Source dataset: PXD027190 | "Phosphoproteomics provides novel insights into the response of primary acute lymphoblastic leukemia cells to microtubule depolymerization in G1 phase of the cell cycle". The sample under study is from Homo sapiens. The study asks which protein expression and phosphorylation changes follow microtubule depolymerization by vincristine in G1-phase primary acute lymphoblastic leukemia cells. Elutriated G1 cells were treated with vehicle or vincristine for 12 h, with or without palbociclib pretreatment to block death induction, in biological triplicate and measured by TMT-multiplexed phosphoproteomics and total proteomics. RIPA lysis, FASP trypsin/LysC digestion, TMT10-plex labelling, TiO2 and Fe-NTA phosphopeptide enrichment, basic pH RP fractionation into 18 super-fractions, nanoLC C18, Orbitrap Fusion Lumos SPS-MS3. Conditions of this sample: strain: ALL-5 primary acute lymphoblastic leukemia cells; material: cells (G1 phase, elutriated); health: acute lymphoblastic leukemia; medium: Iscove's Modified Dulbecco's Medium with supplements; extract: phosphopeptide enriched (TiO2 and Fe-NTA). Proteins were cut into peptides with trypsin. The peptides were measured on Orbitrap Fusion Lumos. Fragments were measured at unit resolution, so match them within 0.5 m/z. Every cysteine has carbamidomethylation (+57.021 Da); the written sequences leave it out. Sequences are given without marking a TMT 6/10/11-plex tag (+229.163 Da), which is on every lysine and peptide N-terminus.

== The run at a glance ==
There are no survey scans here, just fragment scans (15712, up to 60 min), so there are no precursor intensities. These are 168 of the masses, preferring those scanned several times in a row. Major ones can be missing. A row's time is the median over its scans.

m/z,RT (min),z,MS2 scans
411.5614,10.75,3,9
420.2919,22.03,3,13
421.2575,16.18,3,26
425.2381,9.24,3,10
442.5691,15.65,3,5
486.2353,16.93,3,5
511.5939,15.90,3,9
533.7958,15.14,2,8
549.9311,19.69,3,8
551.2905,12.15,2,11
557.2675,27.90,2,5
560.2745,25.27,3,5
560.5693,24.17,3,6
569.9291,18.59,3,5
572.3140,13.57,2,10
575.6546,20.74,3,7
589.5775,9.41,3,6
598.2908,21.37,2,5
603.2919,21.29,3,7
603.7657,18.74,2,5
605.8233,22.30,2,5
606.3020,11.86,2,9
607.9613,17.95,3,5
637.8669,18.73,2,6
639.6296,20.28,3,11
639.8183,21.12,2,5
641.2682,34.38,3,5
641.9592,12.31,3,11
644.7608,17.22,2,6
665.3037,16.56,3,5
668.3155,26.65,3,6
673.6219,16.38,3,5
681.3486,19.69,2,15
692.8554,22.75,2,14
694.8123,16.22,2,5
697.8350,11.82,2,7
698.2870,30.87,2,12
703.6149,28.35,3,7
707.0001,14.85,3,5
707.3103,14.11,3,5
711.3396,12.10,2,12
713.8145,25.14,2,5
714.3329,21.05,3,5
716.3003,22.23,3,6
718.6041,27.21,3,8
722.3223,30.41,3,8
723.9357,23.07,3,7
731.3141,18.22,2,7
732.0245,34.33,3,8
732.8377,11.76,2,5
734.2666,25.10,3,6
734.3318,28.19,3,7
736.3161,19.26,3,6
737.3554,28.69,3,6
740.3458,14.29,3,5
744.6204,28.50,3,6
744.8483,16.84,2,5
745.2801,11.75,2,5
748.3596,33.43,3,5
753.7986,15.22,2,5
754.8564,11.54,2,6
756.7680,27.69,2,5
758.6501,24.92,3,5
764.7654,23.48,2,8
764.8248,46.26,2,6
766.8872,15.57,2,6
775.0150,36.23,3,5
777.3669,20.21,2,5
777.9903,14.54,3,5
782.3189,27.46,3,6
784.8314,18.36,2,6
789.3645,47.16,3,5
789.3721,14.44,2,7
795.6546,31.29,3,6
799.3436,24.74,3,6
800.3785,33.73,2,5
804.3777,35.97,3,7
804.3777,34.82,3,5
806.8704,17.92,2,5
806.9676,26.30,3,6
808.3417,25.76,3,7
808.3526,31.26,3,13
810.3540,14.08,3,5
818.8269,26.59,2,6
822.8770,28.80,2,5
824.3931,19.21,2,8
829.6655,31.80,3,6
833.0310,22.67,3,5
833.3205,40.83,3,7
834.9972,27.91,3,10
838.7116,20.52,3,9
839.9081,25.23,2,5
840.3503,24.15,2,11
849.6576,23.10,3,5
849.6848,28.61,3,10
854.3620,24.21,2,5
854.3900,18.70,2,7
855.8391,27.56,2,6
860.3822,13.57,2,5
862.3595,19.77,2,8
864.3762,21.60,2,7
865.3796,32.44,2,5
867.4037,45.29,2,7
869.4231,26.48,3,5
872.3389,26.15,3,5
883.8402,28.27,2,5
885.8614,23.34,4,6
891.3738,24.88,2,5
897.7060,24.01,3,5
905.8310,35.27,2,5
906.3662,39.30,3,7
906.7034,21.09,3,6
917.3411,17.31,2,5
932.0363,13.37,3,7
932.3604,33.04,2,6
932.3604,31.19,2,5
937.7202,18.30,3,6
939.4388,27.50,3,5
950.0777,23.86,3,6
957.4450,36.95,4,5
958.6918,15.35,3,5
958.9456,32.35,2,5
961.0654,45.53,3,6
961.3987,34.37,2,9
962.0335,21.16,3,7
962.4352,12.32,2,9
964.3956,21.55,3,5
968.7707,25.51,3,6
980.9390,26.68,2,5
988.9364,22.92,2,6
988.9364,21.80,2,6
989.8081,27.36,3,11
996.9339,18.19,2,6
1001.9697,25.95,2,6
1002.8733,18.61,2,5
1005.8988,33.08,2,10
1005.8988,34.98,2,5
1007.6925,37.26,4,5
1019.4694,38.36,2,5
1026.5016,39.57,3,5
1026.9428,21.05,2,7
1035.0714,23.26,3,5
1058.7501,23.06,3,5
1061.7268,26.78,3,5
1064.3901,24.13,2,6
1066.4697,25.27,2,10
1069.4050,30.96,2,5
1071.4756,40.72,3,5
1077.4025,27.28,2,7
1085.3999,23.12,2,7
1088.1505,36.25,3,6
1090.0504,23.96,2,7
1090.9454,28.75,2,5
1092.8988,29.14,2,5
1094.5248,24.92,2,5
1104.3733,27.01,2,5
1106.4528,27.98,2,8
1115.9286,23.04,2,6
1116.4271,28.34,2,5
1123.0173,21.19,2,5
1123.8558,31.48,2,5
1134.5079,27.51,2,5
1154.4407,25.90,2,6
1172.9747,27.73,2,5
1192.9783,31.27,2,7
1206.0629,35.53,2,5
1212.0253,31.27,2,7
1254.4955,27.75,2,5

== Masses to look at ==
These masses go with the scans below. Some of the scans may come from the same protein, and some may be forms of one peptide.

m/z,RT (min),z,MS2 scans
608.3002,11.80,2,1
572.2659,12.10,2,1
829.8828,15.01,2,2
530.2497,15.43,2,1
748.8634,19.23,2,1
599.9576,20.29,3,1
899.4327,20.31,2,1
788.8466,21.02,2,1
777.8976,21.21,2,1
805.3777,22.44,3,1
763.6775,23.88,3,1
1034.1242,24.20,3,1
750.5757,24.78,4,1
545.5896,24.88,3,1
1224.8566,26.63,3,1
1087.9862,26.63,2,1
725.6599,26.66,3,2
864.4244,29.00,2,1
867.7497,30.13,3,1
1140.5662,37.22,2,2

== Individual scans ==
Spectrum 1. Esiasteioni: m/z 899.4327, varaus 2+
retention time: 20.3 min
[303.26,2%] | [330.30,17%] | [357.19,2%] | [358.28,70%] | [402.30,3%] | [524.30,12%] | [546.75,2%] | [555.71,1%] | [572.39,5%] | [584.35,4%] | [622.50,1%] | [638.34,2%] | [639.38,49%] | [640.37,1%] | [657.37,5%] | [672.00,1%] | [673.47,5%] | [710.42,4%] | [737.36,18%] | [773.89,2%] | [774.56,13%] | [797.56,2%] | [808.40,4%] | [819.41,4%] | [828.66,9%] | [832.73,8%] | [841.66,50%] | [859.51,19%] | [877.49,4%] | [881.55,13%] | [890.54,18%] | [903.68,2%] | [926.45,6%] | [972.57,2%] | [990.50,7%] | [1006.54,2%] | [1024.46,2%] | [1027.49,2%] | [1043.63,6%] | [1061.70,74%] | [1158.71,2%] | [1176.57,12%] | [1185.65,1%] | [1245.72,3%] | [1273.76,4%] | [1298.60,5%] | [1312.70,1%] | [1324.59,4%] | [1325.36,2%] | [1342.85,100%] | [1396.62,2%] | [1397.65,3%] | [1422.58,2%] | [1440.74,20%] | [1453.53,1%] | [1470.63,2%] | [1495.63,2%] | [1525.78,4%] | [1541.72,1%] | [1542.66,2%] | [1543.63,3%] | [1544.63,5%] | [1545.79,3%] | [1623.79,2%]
Peptide: QPS[Phospho]DASETTGLVQR, very high, 99%
From: Rho guanine nucleotide exchange factor 11 (ARHGEF11, O15085)
Ion assignments: 303.26: y2 | 402.30: y3 | 572.39: y5 | 673.47: y6 | 774.56: y7 | 990.50: y9 | 1061.70: y10 | 1176.57: y11 | 1440.74: y13 | 358.28: b1 | 737.36: b4 | 808.40: b5 | 1024.46: b7 | 1396.62: b11 | 1623.79: b13 | 972.57: y9-H2O | 1043.63: y10-H2O | 1158.71: y11-H2O | 1245.72: y12-H3PO4 | 1342.85: y13-H3PO4 | 524.30: b3-H3PO4 | 639.38: b4-H3PO4 | 710.42: b5-H3PO4 | 797.56: b6-H3PO4 | 877.49: b6-H2O | 926.45: b7-H3PO4 | 1006.54: b7-H2O | 1027.49: b8-H3PO4 | 1185.65: b10-H3PO4 | 1298.60: b11-H3PO4 | 1397.65: b12-H3PO4 | 1525.78: b13-H3PO4 | 330.30: a1 | 890.54: p-H2O^2 | 640.37: b4-H3PO4 isotope

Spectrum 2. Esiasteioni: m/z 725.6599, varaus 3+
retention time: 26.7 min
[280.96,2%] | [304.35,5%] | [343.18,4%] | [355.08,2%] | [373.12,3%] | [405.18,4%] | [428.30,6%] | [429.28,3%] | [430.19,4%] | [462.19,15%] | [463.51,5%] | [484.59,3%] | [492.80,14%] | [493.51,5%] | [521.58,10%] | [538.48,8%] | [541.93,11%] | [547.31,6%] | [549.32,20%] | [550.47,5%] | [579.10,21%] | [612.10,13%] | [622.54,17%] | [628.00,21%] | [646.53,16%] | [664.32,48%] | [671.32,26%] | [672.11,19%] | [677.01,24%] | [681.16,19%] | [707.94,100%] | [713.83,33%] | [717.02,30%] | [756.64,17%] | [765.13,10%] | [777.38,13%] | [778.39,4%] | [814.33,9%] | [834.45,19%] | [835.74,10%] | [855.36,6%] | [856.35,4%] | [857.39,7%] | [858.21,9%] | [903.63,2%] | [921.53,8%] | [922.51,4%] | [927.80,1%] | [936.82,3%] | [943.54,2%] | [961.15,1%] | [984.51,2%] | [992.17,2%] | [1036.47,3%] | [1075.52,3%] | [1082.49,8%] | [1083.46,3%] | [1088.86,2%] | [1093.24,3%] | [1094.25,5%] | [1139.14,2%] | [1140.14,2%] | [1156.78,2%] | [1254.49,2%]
Peptide: LSLDS[Phospho]QEGDSGLDSGTER, high, 90%; or LS[Phospho]LDSQEGDSGLDSGTER, very low, 10%
Too few site-determining ions to place the modification firmly.
From: Rho guanine nucleotide exchange factor 11 (ARHGEF11, O15085)
Ion assignments (first sequence): 405.18: y3 | 462.19: y4 | 549.32: y5 | 664.32: y6 | 777.38: y7 | 834.45: y8 | 921.53: y9 | 1036.47: y10 | 547.31: y11^2 | 612.10: y12^2 | 343.18: b1 | 430.19: b2 | 1082.49: b7 | 541.93: b7^2 | 1254.49: b9 | 628.00: b9^2 | 671.32: b10^2 | 756.64: b12^2 | 814.33: b13^2 | 857.39: b14^2 | 1075.52: y11-H2O | 538.48: y11-H2O^2 | 984.51: b7-H3PO4 | 492.80: b7-H3PO4^2 | 579.10: b9-H3PO4^2 | 622.54: b10-H3PO4^2 | 765.13: b13-H3PO4^2 | 550.47: y5 isotope | 778.39: y7 isotope | 922.51: y9 isotope | 1083.46: b7 isotope

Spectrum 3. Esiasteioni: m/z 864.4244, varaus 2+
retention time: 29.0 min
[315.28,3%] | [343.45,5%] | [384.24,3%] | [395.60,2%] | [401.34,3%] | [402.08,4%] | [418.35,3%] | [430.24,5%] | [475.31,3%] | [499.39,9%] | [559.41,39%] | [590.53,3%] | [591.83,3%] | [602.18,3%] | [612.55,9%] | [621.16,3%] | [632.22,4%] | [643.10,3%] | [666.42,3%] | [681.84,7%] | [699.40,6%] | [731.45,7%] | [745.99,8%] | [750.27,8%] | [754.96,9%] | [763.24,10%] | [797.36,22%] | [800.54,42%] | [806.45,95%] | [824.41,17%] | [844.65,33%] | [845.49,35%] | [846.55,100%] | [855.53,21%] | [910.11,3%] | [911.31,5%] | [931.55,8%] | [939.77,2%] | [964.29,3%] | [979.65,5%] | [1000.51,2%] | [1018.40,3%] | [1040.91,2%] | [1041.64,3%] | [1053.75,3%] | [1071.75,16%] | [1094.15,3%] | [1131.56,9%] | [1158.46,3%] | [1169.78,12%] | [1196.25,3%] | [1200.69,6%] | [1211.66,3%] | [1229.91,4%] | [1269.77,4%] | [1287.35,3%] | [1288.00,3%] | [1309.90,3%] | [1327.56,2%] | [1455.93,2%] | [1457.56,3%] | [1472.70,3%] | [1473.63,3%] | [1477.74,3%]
Peptide: LSS[Phospho]LSSLGDSAPER, high, 90%; or LSSLS[Phospho]SLGDSAPER, very low, 5%
Too few site-determining ions to place the modification firmly.
From: Rho guanine nucleotide exchange factor 11 (ARHGEF11, O15085)
Ion assignments (first sequence): 401.34: y3 | 559.41: y5 | 731.45: y7 | 844.65: y8 | 931.55: y9 | 1131.56: y11 | 343.45: b1 | 430.24: b2 | 797.36: b5 | 1169.78: b9 | 1327.56: b11 | 384.24: y3-NH3 | 1000.51: y10-H2O | 1200.69: y12-H3PO4 | 499.39: b3-H3PO4 | 612.55: b4-H3PO4 | 699.40: b5-H3PO4 | 979.65: b7-H2O | 1071.75: b9-H3PO4 | 1229.91: b11-H3PO4 | 1455.93: b13-H3PO4 | 315.28: a1 | 855.53: p-H2O^2

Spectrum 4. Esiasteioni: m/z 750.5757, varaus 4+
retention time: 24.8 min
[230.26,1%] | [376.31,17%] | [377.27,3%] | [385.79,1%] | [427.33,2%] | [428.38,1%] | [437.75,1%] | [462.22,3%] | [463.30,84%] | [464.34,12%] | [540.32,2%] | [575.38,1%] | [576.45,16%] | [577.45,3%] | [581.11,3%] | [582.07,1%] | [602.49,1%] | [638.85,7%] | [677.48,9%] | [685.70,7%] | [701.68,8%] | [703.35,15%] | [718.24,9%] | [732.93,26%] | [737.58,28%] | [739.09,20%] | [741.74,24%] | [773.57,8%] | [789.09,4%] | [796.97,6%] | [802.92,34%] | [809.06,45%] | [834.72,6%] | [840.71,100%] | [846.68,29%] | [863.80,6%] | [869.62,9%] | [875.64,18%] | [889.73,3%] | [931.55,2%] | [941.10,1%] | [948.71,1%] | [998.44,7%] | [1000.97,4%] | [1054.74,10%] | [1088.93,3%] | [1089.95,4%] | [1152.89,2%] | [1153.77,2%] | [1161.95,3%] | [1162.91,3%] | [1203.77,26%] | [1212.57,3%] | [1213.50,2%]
Peptide: DS[Phospho]HS[Phospho]SEEDEASSQTDLSQTISK, low, 45%; or DS[Phospho]HSS[Phospho]EEDEASSQTDLSQTISK, very low, 25%; or DSHS[Phospho]S[Phospho]EEDEASSQTDLSQTISK, very low, 20%
Too few site-determining ions to place the modification firmly.
From: Torsin-1A-interacting protein 1 (TOR1AIP1, Q5JTV8)
Ion assignments (first sequence): 376.31: y1 | 463.30: y2 | 576.45: y3 | 677.48: y4 | 638.85: b8^2 | 703.35: b9^2 | 739.09: b10^2 | 889.73: b13^2 | 1054.74: b16^2 | 1161.95: b18^2 | 1212.57: b19^2 | 789.09: y13-H2O^2 | 718.24: b4-H3PO4 | 840.71: b13-H3PO4^2 | 931.55: b14-H2O^2 | 1088.93: b17-H2O^2 | 1203.77: y9-H2O or b19-H2O^2 | 377.27: y1 isotope | 464.34: y2 isotope | 577.45: y3 isotope

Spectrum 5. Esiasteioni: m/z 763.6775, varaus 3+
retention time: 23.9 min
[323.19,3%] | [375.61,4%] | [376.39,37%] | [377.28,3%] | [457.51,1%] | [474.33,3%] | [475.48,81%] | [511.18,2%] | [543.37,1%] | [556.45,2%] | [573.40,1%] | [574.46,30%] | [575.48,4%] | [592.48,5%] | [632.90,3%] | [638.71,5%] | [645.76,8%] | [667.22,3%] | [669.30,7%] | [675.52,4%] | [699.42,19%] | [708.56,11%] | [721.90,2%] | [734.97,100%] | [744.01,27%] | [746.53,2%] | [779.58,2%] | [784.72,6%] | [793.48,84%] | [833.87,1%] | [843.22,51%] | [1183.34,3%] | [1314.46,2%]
Peptide: EQSAEEDAEAEVDNS[Phospho]K, high, 85%
From: Histone-lysine N-methyltransferase 2C (KMT2C, Q8NEZ4)
Ion assignments: 376.39: y1 | 543.37: y2 | 574.46: b3 | 556.45: b3-H2O | 377.28: y1 isotope | 575.48: b3 isotope

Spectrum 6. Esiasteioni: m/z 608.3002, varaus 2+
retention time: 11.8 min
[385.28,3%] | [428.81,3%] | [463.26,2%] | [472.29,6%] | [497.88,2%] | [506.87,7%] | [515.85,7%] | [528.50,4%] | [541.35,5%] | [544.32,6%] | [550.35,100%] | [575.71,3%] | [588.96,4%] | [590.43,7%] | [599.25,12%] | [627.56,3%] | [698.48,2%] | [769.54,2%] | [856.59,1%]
Peptide: RAAVAASS[Phospho]SS, low, 45%; or RAAVAASSS[Phospho]S, very low, 25%; or RAAVAASSSS[Phospho], very low, 25%
Too few site-determining ions to place the modification firmly.
From: Large ribosomal subunit protein eL37 (RPL37, P61927)
Ion assignments (first sequence): 528.50: b3 | 627.56: b4 | 698.48: b5 | 769.54: b6 | 856.59: b7 | 590.43: y7-H3PO4 | 506.87: b9-H3PO4^2 | 599.25: p-H2O^2

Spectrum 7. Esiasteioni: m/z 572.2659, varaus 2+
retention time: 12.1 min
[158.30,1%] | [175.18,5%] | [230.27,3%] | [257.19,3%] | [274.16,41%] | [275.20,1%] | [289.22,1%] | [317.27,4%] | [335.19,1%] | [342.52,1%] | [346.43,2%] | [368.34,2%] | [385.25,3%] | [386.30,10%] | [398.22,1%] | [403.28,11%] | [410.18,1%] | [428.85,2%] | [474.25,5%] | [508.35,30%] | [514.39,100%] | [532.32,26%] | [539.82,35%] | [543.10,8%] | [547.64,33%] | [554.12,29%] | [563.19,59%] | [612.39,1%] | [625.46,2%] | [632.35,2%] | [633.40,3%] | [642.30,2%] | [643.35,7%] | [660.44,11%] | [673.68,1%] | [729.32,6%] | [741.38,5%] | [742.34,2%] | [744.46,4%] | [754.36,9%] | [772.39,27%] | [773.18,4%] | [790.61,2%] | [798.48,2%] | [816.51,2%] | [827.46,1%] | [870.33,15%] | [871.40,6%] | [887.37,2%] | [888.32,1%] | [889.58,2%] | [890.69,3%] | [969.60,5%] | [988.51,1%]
Peptide: SS[Phospho]QEEVR, very high, 99%
From: Heterogeneous nuclear ribonucleoprotein F (HNRNPF, P52597)
Ion assignments: 175.18: y1 | 274.16: y2 | 403.28: y3 | 532.32: y4 | 660.44: y5 | 317.27: b1 | 741.38: b4 | 870.33: b5 | 969.60: b6 | 257.19: y2-NH3 | 385.25: y3-H2O | 729.32: y6-H3PO4 | 514.39: b3-H3PO4 | 772.39: b5-H3PO4 | 386.30: b2-H3PO4 or y3-NH3 | 563.19: p-H2O^2 | 742.34: b4 isotope

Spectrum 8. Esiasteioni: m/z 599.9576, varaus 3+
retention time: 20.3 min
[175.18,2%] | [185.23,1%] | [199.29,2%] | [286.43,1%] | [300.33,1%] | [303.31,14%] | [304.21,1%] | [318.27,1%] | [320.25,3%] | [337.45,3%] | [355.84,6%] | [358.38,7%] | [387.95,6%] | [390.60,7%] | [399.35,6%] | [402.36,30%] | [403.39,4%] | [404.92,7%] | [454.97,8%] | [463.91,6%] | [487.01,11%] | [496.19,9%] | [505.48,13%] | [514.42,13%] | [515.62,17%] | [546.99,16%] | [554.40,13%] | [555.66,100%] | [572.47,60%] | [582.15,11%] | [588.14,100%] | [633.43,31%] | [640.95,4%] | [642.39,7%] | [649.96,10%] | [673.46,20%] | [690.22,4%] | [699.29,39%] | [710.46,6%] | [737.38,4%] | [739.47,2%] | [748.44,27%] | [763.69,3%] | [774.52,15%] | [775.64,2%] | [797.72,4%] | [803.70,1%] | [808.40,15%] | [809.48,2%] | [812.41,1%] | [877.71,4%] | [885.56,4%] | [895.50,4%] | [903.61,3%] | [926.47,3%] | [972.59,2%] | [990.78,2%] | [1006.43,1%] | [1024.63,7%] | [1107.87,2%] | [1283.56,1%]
The same neutral mass as scan 1, in a different charge state and at about the same time. Shared peaks include scan 1's b4, b5, b7, y2, y3, y5, y6 and y7.
Peptide: QPS[Phospho]DASETTGLVQR, very high, 99%
From: Rho guanine nucleotide exchange factor 11 (ARHGEF11, O15085)
Ion assignments: 175.18: y1 | 303.31: y2 | 402.36: y3 | 515.62: y4 | 572.47: y5 | 673.46: y6 | 337.45: y6^2 | 774.52: y7 | 387.95: y7^2 | 903.61: y8 | 496.19: y9^2 | 358.38: b1 | 737.38: b4 | 808.40: b5 | 895.50: b6 | 1024.63: b7 | 1283.56: b10 | 642.39: b10^2 | 748.44: b12^2 | 885.56: y8-H2O | 487.01: y9-H2O^2 | 320.25: b4-H3PO4^2 | 710.46: b5-H3PO4 | 355.84: b5-H3PO4^2 | 399.35: b6-H3PO4^2 | 926.47: b7-H3PO4 | 463.91: b7-H3PO4^2 | 514.42: b8-H3PO4^2 | 633.43: b10-H2O^2 | 649.96: b11-H3PO4^2 | 739.47: b12-H2O^2 | 763.69: b13-H3PO4^2 | 554.40: y5-H2O or b8-H2O^2 | 699.29: b11^2 or b12-H3PO4^2 | 403.39: y3 isotope | 775.64: y7 isotope | 809.48: b5 isotope

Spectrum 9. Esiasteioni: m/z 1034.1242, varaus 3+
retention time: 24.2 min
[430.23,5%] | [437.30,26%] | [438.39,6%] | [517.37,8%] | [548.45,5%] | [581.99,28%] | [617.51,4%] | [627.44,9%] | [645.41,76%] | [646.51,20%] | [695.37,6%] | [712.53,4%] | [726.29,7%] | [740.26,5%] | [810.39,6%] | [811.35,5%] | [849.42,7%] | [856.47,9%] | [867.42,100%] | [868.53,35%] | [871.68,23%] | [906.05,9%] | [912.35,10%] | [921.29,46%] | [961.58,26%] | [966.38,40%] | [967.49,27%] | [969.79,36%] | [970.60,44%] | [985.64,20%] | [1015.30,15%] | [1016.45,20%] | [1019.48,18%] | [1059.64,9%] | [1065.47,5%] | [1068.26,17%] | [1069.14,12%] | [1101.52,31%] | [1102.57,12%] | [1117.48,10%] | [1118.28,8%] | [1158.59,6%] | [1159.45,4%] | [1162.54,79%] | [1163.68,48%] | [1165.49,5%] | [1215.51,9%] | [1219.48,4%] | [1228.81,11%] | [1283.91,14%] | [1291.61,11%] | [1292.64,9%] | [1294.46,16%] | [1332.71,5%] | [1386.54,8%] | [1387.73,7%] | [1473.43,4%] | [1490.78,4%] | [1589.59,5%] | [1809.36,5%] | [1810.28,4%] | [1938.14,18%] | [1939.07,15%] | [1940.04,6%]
Peptide: EASQPETEGGGNS[Phospho]QQEPVVGDEEPALH, very high, 99%
From: Metallo-beta-lactamase domain-containing protein 1 (MBLAC1, A4D2B0)
Ion assignments: 437.30: y4 | 695.37: y6 | 810.39: y7 | 867.42: y8 | 966.38: y9 | 1065.47: y10 | 1162.54: y11 | 581.99: y11^2 | 1291.61: y12 | 1228.81: y23^2 | 430.23: b2 | 517.37: b3 | 645.41: b4 | 871.68: b6 | 1101.52: b8 | 1158.59: b9 | 1215.51: b10 | 1386.54: b12 | 1068.26: b18^2 | 1117.48: b19^2 | 1473.43: b26^2 | 548.45: y5-H2O | 1016.45: y20-H3PO4^2 | 627.44: b4-H2O | 856.47: b15-H3PO4^2 | 921.29: b16-H3PO4^2 | 617.51: a4 | 969.79: b16^2 or b17-H3PO4^2 | 1283.91: b23-H3PO4^2 or y24-H2O^2 | 438.39: y4 isotope | 646.51: b4 isotope | 868.53: y8 isotope | 967.49: y9 isotope | 1102.57: b8 isotope | 1159.45: b9 isotope | 1163.68: y11 isotope | 1387.73: b12 isotope

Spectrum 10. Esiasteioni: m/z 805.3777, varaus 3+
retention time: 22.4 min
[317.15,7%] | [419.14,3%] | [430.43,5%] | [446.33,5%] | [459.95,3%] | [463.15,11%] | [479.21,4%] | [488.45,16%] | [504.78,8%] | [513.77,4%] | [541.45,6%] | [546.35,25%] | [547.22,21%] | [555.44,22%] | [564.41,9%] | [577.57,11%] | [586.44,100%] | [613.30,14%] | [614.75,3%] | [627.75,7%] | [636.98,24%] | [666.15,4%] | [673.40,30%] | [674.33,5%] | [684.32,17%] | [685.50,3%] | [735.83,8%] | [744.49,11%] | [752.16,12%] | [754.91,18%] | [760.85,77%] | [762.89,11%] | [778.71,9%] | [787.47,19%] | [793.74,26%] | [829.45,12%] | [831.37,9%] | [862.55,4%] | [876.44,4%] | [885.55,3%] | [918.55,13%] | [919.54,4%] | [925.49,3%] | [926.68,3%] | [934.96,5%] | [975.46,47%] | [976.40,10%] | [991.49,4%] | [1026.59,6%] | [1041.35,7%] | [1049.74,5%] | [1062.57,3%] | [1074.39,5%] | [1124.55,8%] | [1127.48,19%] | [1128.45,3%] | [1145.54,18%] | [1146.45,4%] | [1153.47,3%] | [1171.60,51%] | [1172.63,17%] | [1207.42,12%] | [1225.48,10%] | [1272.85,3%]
Peptide: SLGGESS[Phospho]GGTTPVGSFHTEAAR, low, 55%; or SLGGES[Phospho]SGGTTPVGSFHTEAAR, very low, 35%
Too few site-determining ions to place the modification firmly.
From: Rho guanine nucleotide exchange factor 11 (ARHGEF11, O15085)
Ion assignments (first sequence): 446.33: y4 | 684.32: y6 | 831.37: y7 | 918.55: y8 | 975.46: y9 | 488.45: y9^2 | 1171.60: y11 | 586.44: y11^2 | 636.98: y12^2 | 744.49: y15^2 | 430.43: b2 | 673.40: b5 | 829.45: b7-H3PO4 | 1124.55: b10-H2O | 1145.54: b11-H3PO4 | 613.30: b11-H2O^2 | 885.55: b17-H3PO4^2 | 925.49: b17-H2O^2 | 674.33: b5 isotope | 685.50: y6 isotope | 919.54: y8 isotope | 976.40: y9 isotope | 1146.45: b11-H3PO4 isotope | 1172.63: y11 isotope

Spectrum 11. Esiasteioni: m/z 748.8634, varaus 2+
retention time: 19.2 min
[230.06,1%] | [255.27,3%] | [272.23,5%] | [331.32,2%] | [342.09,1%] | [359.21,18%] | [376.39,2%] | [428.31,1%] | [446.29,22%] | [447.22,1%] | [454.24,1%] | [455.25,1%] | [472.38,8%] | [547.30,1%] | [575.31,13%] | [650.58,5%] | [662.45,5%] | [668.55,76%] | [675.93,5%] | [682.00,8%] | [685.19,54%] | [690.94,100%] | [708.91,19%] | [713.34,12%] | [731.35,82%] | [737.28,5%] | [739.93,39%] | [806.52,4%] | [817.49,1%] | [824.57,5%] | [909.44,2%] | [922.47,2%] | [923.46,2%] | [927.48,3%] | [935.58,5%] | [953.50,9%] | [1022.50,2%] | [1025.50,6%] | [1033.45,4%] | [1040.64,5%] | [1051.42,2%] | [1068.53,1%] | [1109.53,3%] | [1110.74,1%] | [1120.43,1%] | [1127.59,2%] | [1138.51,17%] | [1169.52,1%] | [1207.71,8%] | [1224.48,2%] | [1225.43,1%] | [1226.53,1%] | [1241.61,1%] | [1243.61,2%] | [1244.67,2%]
Peptide: TDESS[Phospho]PVLSPR, very high, 99%
From: Centrosomal protein POC5 (POC5, Q8NA72)
Ion assignments: 272.23: y2 | 359.21: y3 | 472.38: y4 | 668.55: y6 | 1051.42: y9 | 331.32: b1 | 446.29: b2 | 575.31: b3 | 662.45: b4 | 1025.50: b7 | 1138.51: b8 | 255.27: y2-NH3 | 650.58: y6-H2O | 824.57: y8-H3PO4 | 953.50: y9-H3PO4 | 1033.45: y9-H2O | 1068.53: y10-H3PO4 | 428.31: b2-H2O | 731.35: b5-H3PO4 | 909.44: b6-NH3 | 927.48: b7-H3PO4 | 1040.64: b8-H3PO4 | 1127.59: b9-H3PO4 | 1207.71: b9-H2O | 739.93: p-H2O^2 | 447.22: b2 isotope

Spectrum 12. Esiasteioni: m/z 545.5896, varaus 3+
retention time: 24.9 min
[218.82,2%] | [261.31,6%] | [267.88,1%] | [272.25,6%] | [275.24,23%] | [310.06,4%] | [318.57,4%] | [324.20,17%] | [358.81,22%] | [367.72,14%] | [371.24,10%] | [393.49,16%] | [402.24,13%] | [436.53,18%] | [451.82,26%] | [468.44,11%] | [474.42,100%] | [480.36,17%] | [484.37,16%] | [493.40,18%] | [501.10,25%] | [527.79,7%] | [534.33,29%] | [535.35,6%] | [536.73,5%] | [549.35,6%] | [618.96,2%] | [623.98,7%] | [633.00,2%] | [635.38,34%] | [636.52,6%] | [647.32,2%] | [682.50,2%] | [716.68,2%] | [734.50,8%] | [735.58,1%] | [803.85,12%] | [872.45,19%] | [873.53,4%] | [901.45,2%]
Peptide: HS[Phospho]LS[Phospho]SVTYVPR, moderate, 65%; or HS[Phospho]LSS[Phospho]VTYVPR, very low, 30%
Too few site-determining ions to place the modification firmly.
From: Cysteinyl leukotriene receptor 1 (CYSLTR1, Q9Y271)
Ion assignments (first sequence): 272.25: y2 | 371.24: y3 | 635.38: y5 | 734.50: y6 | 367.72: y6^2 | 647.32: b3 | 324.20: b3^2 | 901.45: b5 | 501.10: b6^2 | 633.00: b8^2 | 218.82: b2-H3PO4^2 | 549.35: b3-H3PO4 | 275.24: b3-H3PO4^2 | 623.98: b8-H2O^2 | 358.81: b4-H3PO4^2 or y6-H2O^2 | 402.24: b5-H3PO4^2 or y7-H2O^2 | 534.33: y4 or b2 | 636.52: y5 isotope | 735.58: y6 isotope

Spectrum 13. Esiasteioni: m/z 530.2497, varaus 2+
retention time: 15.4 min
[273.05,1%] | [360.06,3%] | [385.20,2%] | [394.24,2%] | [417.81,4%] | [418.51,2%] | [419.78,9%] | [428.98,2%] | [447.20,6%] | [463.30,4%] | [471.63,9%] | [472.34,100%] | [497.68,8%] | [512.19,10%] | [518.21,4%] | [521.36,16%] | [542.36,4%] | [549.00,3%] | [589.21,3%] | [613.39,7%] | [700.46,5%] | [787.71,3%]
Peptide: AAVAASSS[Phospho]S, low, 60%; or AAVAASSSS[Phospho], very low, 35%
Too few site-determining ions to place the modification firmly.
From: Large ribosomal subunit protein eL37 (RPL37, P61927)
Ion assignments (first sequence): 273.05: y2 | 360.06: y3 | 447.20: y4 | 518.21: y5 | 589.21: y6 | 542.36: b4 | 613.39: b5 | 700.46: b6 | 521.36: p-H2O^2

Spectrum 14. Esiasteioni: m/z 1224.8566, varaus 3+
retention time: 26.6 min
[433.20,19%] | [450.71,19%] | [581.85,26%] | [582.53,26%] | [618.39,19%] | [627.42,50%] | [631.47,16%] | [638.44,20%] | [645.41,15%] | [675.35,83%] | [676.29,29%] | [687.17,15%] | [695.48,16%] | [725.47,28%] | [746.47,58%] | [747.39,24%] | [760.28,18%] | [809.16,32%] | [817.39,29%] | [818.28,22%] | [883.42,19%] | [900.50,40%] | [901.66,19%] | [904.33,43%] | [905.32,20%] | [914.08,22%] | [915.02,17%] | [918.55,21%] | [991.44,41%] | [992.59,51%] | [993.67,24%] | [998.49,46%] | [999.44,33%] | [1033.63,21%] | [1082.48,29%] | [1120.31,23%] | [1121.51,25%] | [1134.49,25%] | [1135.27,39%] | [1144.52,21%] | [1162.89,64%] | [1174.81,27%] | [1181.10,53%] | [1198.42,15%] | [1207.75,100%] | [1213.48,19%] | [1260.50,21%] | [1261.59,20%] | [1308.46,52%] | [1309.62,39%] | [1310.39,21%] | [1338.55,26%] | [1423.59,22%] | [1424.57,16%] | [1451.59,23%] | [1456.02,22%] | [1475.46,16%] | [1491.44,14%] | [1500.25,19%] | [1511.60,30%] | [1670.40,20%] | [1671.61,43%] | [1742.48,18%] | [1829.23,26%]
Peptide: RGS[Phospho]DASDFDLLETQSACSDTSESSAAGGQGNSR, low, 55%; or RGSDAS[Phospho]DFDLLETQSACSDTSESSAAGGQGNSR, low, 40%
Too few site-determining ions to place the modification firmly.
From: Microtubule-actin cross-linking factor 1, isoforms 1/2/3/4/5 (MACF1, Q9UPN3)
Ion assignments (first sequence): 433.20: y4 | 618.39: y6 | 675.35: y7 | 746.47: y8 | 817.39: y9 | 904.33: y10 | 991.44: y11 | 1120.31: y12 | 1308.46: y14 | 1423.59: y15 | 1338.55: y26^2 | 725.47: b4 | 883.42: b6 | 998.49: b7 | 1260.50: b9 | 627.42: b4-H3PO4 | 900.50: b7-H3PO4 | 450.71: b7-H3PO4^2 | 581.85: b9-H3PO4^2 | 638.44: b10-H3PO4^2 | 676.29: y7 isotope | 747.39: y8 isotope | 901.66: b7-H3PO4 isotope | 905.32: y10 isotope | 999.44: b7 isotope | 1261.59: b9 isotope | 1309.62: y14 isotope | 1424.57: y15 isotope

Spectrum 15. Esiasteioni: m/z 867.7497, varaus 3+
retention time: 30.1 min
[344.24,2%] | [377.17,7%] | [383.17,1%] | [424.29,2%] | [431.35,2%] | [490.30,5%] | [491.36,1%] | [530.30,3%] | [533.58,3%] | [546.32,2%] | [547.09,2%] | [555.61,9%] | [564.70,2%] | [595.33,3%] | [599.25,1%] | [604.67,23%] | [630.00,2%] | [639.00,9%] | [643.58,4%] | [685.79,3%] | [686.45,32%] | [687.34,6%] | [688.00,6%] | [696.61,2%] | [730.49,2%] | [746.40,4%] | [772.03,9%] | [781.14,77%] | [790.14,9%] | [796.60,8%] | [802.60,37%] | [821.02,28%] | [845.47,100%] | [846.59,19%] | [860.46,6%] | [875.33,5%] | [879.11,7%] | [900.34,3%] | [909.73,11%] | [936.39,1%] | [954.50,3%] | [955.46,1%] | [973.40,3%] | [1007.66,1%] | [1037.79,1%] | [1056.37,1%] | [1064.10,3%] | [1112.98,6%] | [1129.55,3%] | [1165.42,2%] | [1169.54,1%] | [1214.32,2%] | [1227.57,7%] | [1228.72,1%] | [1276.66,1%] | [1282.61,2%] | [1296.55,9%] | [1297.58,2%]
Peptide: NSVLSDPGLDS[Phospho]PRTS[Phospho]PVIMAR, high, 95%
From: Rho guanine nucleotide exchange factor 11 (ARHGEF11, O15085)
Ion assignments: 377.17: y3 | 490.30: y4 | 686.45: y6 | 954.50: y8 | 604.67: y10^2 | 688.00: y11^2 | 879.11: y15^2 | 344.24: b1 | 530.30: b3 | 730.49: b5 | 845.47: b6 | 1227.57: b10 | 746.40: b12^2 | 1112.98: b18^2 | 1214.32: b20^2 | 595.33: y10-H2O^2 | 1276.66: y11-H3PO4 | 639.00: y11-H3PO4^2 | 1296.55: b11-H3PO4 | 909.73: b15-H3PO4^2 | 1064.10: b18-H3PO4^2 | 555.61: y10-H3PO4^2 or y9^2 | 491.36: y4 isotope | 687.34: y6 isotope | 846.59: b6 isotope | 955.46: y8 isotope | 1228.72: b10 isotope | 1297.58: b11-H3PO4 isotope

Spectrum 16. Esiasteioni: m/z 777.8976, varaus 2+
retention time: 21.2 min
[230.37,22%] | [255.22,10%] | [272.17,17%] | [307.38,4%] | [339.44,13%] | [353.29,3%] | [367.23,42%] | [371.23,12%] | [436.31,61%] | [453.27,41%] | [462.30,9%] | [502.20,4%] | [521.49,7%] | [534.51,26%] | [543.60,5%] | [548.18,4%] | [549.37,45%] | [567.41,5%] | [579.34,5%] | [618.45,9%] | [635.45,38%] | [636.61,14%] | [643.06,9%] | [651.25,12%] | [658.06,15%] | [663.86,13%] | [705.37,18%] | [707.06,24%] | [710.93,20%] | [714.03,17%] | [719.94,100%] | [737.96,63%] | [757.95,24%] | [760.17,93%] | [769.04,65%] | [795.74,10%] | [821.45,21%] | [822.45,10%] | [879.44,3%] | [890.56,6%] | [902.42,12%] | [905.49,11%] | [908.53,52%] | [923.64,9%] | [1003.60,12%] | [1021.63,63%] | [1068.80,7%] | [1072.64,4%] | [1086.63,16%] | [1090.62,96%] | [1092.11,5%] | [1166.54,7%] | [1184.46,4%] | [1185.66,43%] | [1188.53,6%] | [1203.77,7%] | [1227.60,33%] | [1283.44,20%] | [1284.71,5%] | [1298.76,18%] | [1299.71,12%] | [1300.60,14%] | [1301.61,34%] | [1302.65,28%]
Peptide: HS[Phospho]LSSVTYVPR, moderate, 75%; or HSLS[Phospho]SVTYVPR, very low, 25%
Too few site-determining ions to place the modification firmly.
From: Cysteinyl leukotriene receptor 1 (CYSLTR1, Q9Y271)
Ion assignments (first sequence): 272.17: y2 | 371.23: y3 | 534.51: y4 | 635.45: y5 | 908.53: y8 | 1021.63: y9 | 1188.53: y10 | 367.23: b1 | 1184.46: b8 | 255.22: y2-NH3 | 353.29: y3-H2O | 618.45: y5-NH3 | 890.56: y8-H2O | 1090.62: y10-H3PO4 | 436.31: b2-H3PO4 | 549.37: b3-H3PO4 | 902.42: b6-H2O | 923.64: b7-H3PO4 | 462.30: b7-H3PO4^2 | 1086.63: b8-H3PO4 | 1166.54: b8-H2O | 1185.66: b9-H3PO4 | 339.44: a1 | 821.45: b5 or y7 | 1003.60: b7-H2O or y9-H2O | 769.04: p-H2O^2 | 636.61: y5 isotope

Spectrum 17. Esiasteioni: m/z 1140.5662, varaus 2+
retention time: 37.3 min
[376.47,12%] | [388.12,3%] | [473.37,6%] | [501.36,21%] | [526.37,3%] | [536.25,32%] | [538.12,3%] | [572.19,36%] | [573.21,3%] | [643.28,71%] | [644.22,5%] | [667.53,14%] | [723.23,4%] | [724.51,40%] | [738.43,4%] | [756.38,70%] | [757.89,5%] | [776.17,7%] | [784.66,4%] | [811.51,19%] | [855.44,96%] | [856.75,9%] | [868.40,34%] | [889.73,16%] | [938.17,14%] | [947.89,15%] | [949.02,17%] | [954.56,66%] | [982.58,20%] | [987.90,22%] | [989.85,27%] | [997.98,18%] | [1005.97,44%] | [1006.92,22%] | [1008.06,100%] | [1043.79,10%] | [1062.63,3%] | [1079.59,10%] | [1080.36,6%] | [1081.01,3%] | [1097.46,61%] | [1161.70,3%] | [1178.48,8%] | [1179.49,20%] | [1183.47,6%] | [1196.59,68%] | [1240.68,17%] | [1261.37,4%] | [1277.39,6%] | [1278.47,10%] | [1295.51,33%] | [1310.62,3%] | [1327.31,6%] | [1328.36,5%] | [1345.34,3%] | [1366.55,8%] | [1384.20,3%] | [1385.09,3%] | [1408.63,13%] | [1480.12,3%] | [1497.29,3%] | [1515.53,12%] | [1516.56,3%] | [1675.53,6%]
Peptide: no confident match

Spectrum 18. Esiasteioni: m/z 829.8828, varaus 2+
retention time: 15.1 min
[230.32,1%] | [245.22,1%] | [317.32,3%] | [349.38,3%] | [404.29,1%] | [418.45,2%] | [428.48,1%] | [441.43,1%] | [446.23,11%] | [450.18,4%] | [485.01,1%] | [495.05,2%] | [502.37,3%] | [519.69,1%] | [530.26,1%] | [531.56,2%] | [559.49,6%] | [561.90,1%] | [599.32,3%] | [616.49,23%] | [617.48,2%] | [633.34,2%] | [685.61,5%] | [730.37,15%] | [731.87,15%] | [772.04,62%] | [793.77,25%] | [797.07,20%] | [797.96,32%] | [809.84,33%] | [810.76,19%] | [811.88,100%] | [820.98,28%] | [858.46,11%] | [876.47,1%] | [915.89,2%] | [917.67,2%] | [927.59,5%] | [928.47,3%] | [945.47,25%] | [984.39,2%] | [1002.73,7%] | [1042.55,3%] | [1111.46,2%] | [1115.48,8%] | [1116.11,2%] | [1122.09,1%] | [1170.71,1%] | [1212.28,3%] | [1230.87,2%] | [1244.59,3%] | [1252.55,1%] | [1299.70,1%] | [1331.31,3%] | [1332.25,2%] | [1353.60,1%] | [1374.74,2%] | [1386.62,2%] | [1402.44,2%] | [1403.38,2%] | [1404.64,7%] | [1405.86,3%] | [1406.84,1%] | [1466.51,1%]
Peptide: SELGNQSPS[Phospho]TSSR, moderate, 80%; or SELGNQSPSTS[Phospho]SR, very low, 10%
Too few site-determining ions to place the modification firmly.
From: Torsin-1A-interacting protein 1 (TOR1AIP1, Q5JTV8)
Ion assignments (first sequence): 450.18: y4 | 317.32: b1 | 446.23: b2 | 559.49: b3 | 616.49: b4 | 730.37: b5 | 858.46: b6 | 1042.55: b8 | 1115.48: y11-H3PO4 | 1244.59: y12-H3PO4 | 927.59: b7-H2O | 1111.46: b9-H3PO4 | 1299.70: b11-H3PO4 | 1386.62: b12-H3PO4 | 945.47: b7 or y9-H3PO4 | 820.98: p-H2O^2 | 617.48: b4 isotope

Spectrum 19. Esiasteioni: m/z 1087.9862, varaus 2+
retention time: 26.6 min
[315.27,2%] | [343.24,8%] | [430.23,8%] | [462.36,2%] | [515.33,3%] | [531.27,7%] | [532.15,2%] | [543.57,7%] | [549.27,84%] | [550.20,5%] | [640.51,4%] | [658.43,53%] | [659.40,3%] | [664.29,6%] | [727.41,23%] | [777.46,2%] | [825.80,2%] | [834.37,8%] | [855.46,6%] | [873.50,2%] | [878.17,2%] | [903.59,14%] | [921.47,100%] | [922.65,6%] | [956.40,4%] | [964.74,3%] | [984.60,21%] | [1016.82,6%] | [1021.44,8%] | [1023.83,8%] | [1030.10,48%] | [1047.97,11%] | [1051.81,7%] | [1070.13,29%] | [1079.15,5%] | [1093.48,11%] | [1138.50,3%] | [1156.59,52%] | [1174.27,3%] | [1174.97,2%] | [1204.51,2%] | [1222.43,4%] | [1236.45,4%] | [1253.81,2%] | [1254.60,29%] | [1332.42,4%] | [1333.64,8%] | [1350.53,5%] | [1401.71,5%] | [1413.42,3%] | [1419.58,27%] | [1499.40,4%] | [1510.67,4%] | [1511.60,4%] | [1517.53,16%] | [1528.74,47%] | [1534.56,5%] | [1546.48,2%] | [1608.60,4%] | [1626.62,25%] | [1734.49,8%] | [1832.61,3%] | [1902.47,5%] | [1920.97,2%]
Same neutral mass as scan 2, in a different charge state and at about the same time. Shared peaks include that scan's b2, b9, y4, y5, y6, y7, y8 and y9.
Peptide: LSLDS[Phospho]QEGDSGLDSGTER, very high, 99%
From: Rho guanine nucleotide exchange factor 11 (ARHGEF11, O15085)
Ion assignments: 462.36: y4 | 549.27: y5 | 664.29: y6 | 777.46: y7 | 834.37: y8 | 921.47: y9 | 1093.48: y11 | 1222.43: y12 | 1350.53: y13 | 1517.53: y14 | 873.50: y16^2 | 1832.61: y17 | 343.24: b1 | 430.23: b2 | 543.57: b3 | 658.43: b4 | 1254.60: b9 | 1626.62: b13 | 531.27: y5-H2O | 1204.51: y12-H2O | 1333.64: y13-NH3 | 1419.58: y14-H3PO4 | 1534.56: y15-H3PO4 | 640.51: b4-H2O | 727.41: b5-H3PO4 | 855.46: b6-H3PO4 | 984.60: b7-H3PO4 | 1156.59: b9-H3PO4 | 1236.45: b9-H2O | 1528.74: b13-H3PO4 | 1608.60: b13-H2O | 315.27: a1 | 515.33: a3 | 1079.15: p-H2O^2 | 550.20: y5 isotope | 659.40: b4 isotope | 922.65: y9 isotope

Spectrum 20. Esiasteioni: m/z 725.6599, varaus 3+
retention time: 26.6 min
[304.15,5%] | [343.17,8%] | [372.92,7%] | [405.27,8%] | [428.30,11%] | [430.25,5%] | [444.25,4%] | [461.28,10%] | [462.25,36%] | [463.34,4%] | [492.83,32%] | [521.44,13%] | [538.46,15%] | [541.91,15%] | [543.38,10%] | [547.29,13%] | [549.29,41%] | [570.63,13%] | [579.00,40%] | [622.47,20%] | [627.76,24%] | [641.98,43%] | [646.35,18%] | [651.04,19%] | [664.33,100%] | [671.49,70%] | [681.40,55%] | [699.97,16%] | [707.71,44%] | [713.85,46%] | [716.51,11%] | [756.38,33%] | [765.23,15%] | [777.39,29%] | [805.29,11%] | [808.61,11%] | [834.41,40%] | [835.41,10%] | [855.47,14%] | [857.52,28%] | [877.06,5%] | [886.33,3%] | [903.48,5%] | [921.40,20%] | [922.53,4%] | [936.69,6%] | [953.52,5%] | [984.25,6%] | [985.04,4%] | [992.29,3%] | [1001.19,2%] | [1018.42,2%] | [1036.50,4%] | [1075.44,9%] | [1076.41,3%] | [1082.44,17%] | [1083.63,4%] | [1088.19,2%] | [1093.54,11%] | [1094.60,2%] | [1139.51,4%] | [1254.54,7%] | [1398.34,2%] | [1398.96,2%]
The same precursor as scan 2 and at about the same time. The peaks in common include scan 2's y4, y5, y6, y7, y8, y9, y10 and y11^2.
Peptide: LSLDS[Phospho]QEGDSGLDSGTER, very high, 98%
From: Rho guanine nucleotide exchange factor 11 (ARHGEF11, O15085)
Ion assignments: 304.15: y2 | 405.27: y3 | 462.25: y4 | 549.29: y5 | 664.33: y6 | 777.39: y7 | 834.41: y8 | 921.40: y9 | 461.28: y9^2 | 1036.50: y10 | 1093.54: y11 | 547.29: y11^2 | 343.17: b1 | 430.25: b2 | 543.38: b3 | 953.52: b6 | 1082.44: b7 | 541.91: b7^2 | 1139.51: b8 | 1254.54: b9 | 627.76: b9^2 | 671.49: b10^2 | 699.97: b11^2 | 756.38: b12^2 | 857.52: b14^2 | 1001.19: b17^2 | 444.25: y4-H2O | 646.35: y6-H2O | 903.48: y9-H2O | 1018.42: y10-H2O | 1075.44: y11-H2O | 538.46: y11-H2O^2 | 855.47: b6-H3PO4 | 428.30: b6-H3PO4^2 | 521.44: b8-H3PO4^2 | 579.00: b9-H3PO4^2 | 622.47: b10-H3PO4^2 | 651.04: b11-H3PO4^2 | 707.71: b12-H3PO4^2 | 765.23: b13-H3PO4^2 | 808.61: b14-H3PO4^2 | 877.06: b15-H2O^2 | 463.34: y4 isotope | 835.41: y8 isotope | 922.53: y9 isotope | 1076.41: y11-H2O isotope | 1083.63: b7 isotope | 1094.60: y11 isotope

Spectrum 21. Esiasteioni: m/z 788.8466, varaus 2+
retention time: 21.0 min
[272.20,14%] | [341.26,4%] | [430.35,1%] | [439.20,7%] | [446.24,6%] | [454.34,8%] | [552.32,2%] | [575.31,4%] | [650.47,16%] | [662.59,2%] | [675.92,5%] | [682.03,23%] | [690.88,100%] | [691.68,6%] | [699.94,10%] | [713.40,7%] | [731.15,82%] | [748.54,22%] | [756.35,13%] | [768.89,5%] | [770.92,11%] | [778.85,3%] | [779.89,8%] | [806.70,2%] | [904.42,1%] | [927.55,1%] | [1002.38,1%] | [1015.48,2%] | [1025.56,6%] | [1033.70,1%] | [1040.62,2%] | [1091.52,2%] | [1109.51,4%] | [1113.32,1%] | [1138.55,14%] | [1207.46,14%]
Relative to scan 11, this peptide measures about 79.97 Da heavier. Recurring here: scan 11's b2, b3, b7, b8 and y2. Shifted by that mass: scan 11's y3 to 439.20, y4 to 552.32, y6 to 748.54.
Peptide: TDESS[Phospho]PVLS[Phospho]PR, high, 95%
From: Centrosomal protein POC5 (POC5, Q8NA72)
Ion assignments: 272.20: y2 | 439.20: y3 | 552.32: y4 | 748.54: y6 | 446.24: b2 | 575.31: b3 | 1025.56: b7 | 1138.55: b8 | 341.26: y3-H3PO4 | 454.34: y4-H3PO4 | 650.47: y6-H3PO4 | 904.42: y8-H3PO4 | 927.55: b7-H3PO4 | 1040.62: b8-H3PO4 | 1207.46: b9-H3PO4 | 779.89: p-H2O^2

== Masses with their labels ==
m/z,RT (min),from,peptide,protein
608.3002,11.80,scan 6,RAAVAASS[Phospho]SS (site uncertain),RPL37
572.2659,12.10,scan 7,SS[Phospho]QEEVR,HNRNPF
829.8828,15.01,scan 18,SELGNQSPS[Phospho]TSSR (site uncertain),TOR1AIP1
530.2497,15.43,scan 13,AAVAASSS[Phospho]S (site uncertain),RPL37
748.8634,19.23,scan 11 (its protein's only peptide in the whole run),TDESS[Phospho]PVLSPR,POC5 (rests on one peptide)
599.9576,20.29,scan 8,QPS[Phospho]DASETTGLVQR,ARHGEF11
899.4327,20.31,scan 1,QPS[Phospho]DASETTGLVQR,ARHGEF11
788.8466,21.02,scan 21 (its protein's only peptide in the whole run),TDESS[Phospho]PVLS[Phospho]PR,POC5 (rests on one peptide)
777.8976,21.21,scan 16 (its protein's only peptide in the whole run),HS[Phospho]LSSVTYVPR (site uncertain),CYSLTR1 (rests on one peptide)
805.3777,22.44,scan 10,SLGGESS[Phospho]GGTTPVGSFHTEAAR (site uncertain),ARHGEF11
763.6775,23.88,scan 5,EQSAEEDAEAEVDNS[Phospho]K,KMT2C
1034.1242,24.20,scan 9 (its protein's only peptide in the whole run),EASQPETEGGGNS[Phospho]QQEPVVGDEEPALH,MBLAC1 (rests on one peptide)
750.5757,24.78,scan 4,DS[Phospho]HS[Phospho]SEEDEASSQTDLSQTISK (site uncertain),TOR1AIP1
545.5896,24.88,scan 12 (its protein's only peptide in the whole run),HS[Phospho]LS[Phospho]SVTYVPR (site uncertain),CYSLTR1 (rests on one peptide)
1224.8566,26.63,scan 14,RGS[Phospho]DASDFDLLETQSACSDTSESSAAGGQGNSR (site uncertain),MACF1
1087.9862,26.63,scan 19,LSLDS[Phospho]QEGDSGLDSGTER,ARHGEF11
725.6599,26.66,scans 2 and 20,LSLDS[Phospho]QEGDSGLDSGTER,ARHGEF11
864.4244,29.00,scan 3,LSS[Phospho]LSSLGDSAPER (site uncertain),ARHGEF11
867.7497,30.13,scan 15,NSVLSDPGLDS[Phospho]PRTS[Phospho]PVIMAR,ARHGEF11
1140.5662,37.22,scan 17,unassigned,-

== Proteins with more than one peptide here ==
- Scans 1, 2, 3, 8, 10, 15, 19 and 20: 5 peptides of Rho guanine nucleotide exchange factor 11 (ARHGEF11, O15085). These scans cover residues 12-25, 33-46, 212-229, 241-261 and 1452-1473 of its 1522 residues.
- Scans 4 and 18: 2 peptides of Torsin-1A-interacting protein 1 (TOR1AIP1, Q5JTV8). These scans cover residues 153-174 and 309-321 of its 583 residues.
- Scans 6 and 13: 2 peptides of Large ribosomal subunit protein eL37 (RPL37, P61927). These scans cover residues 88-97 of its 97 residues.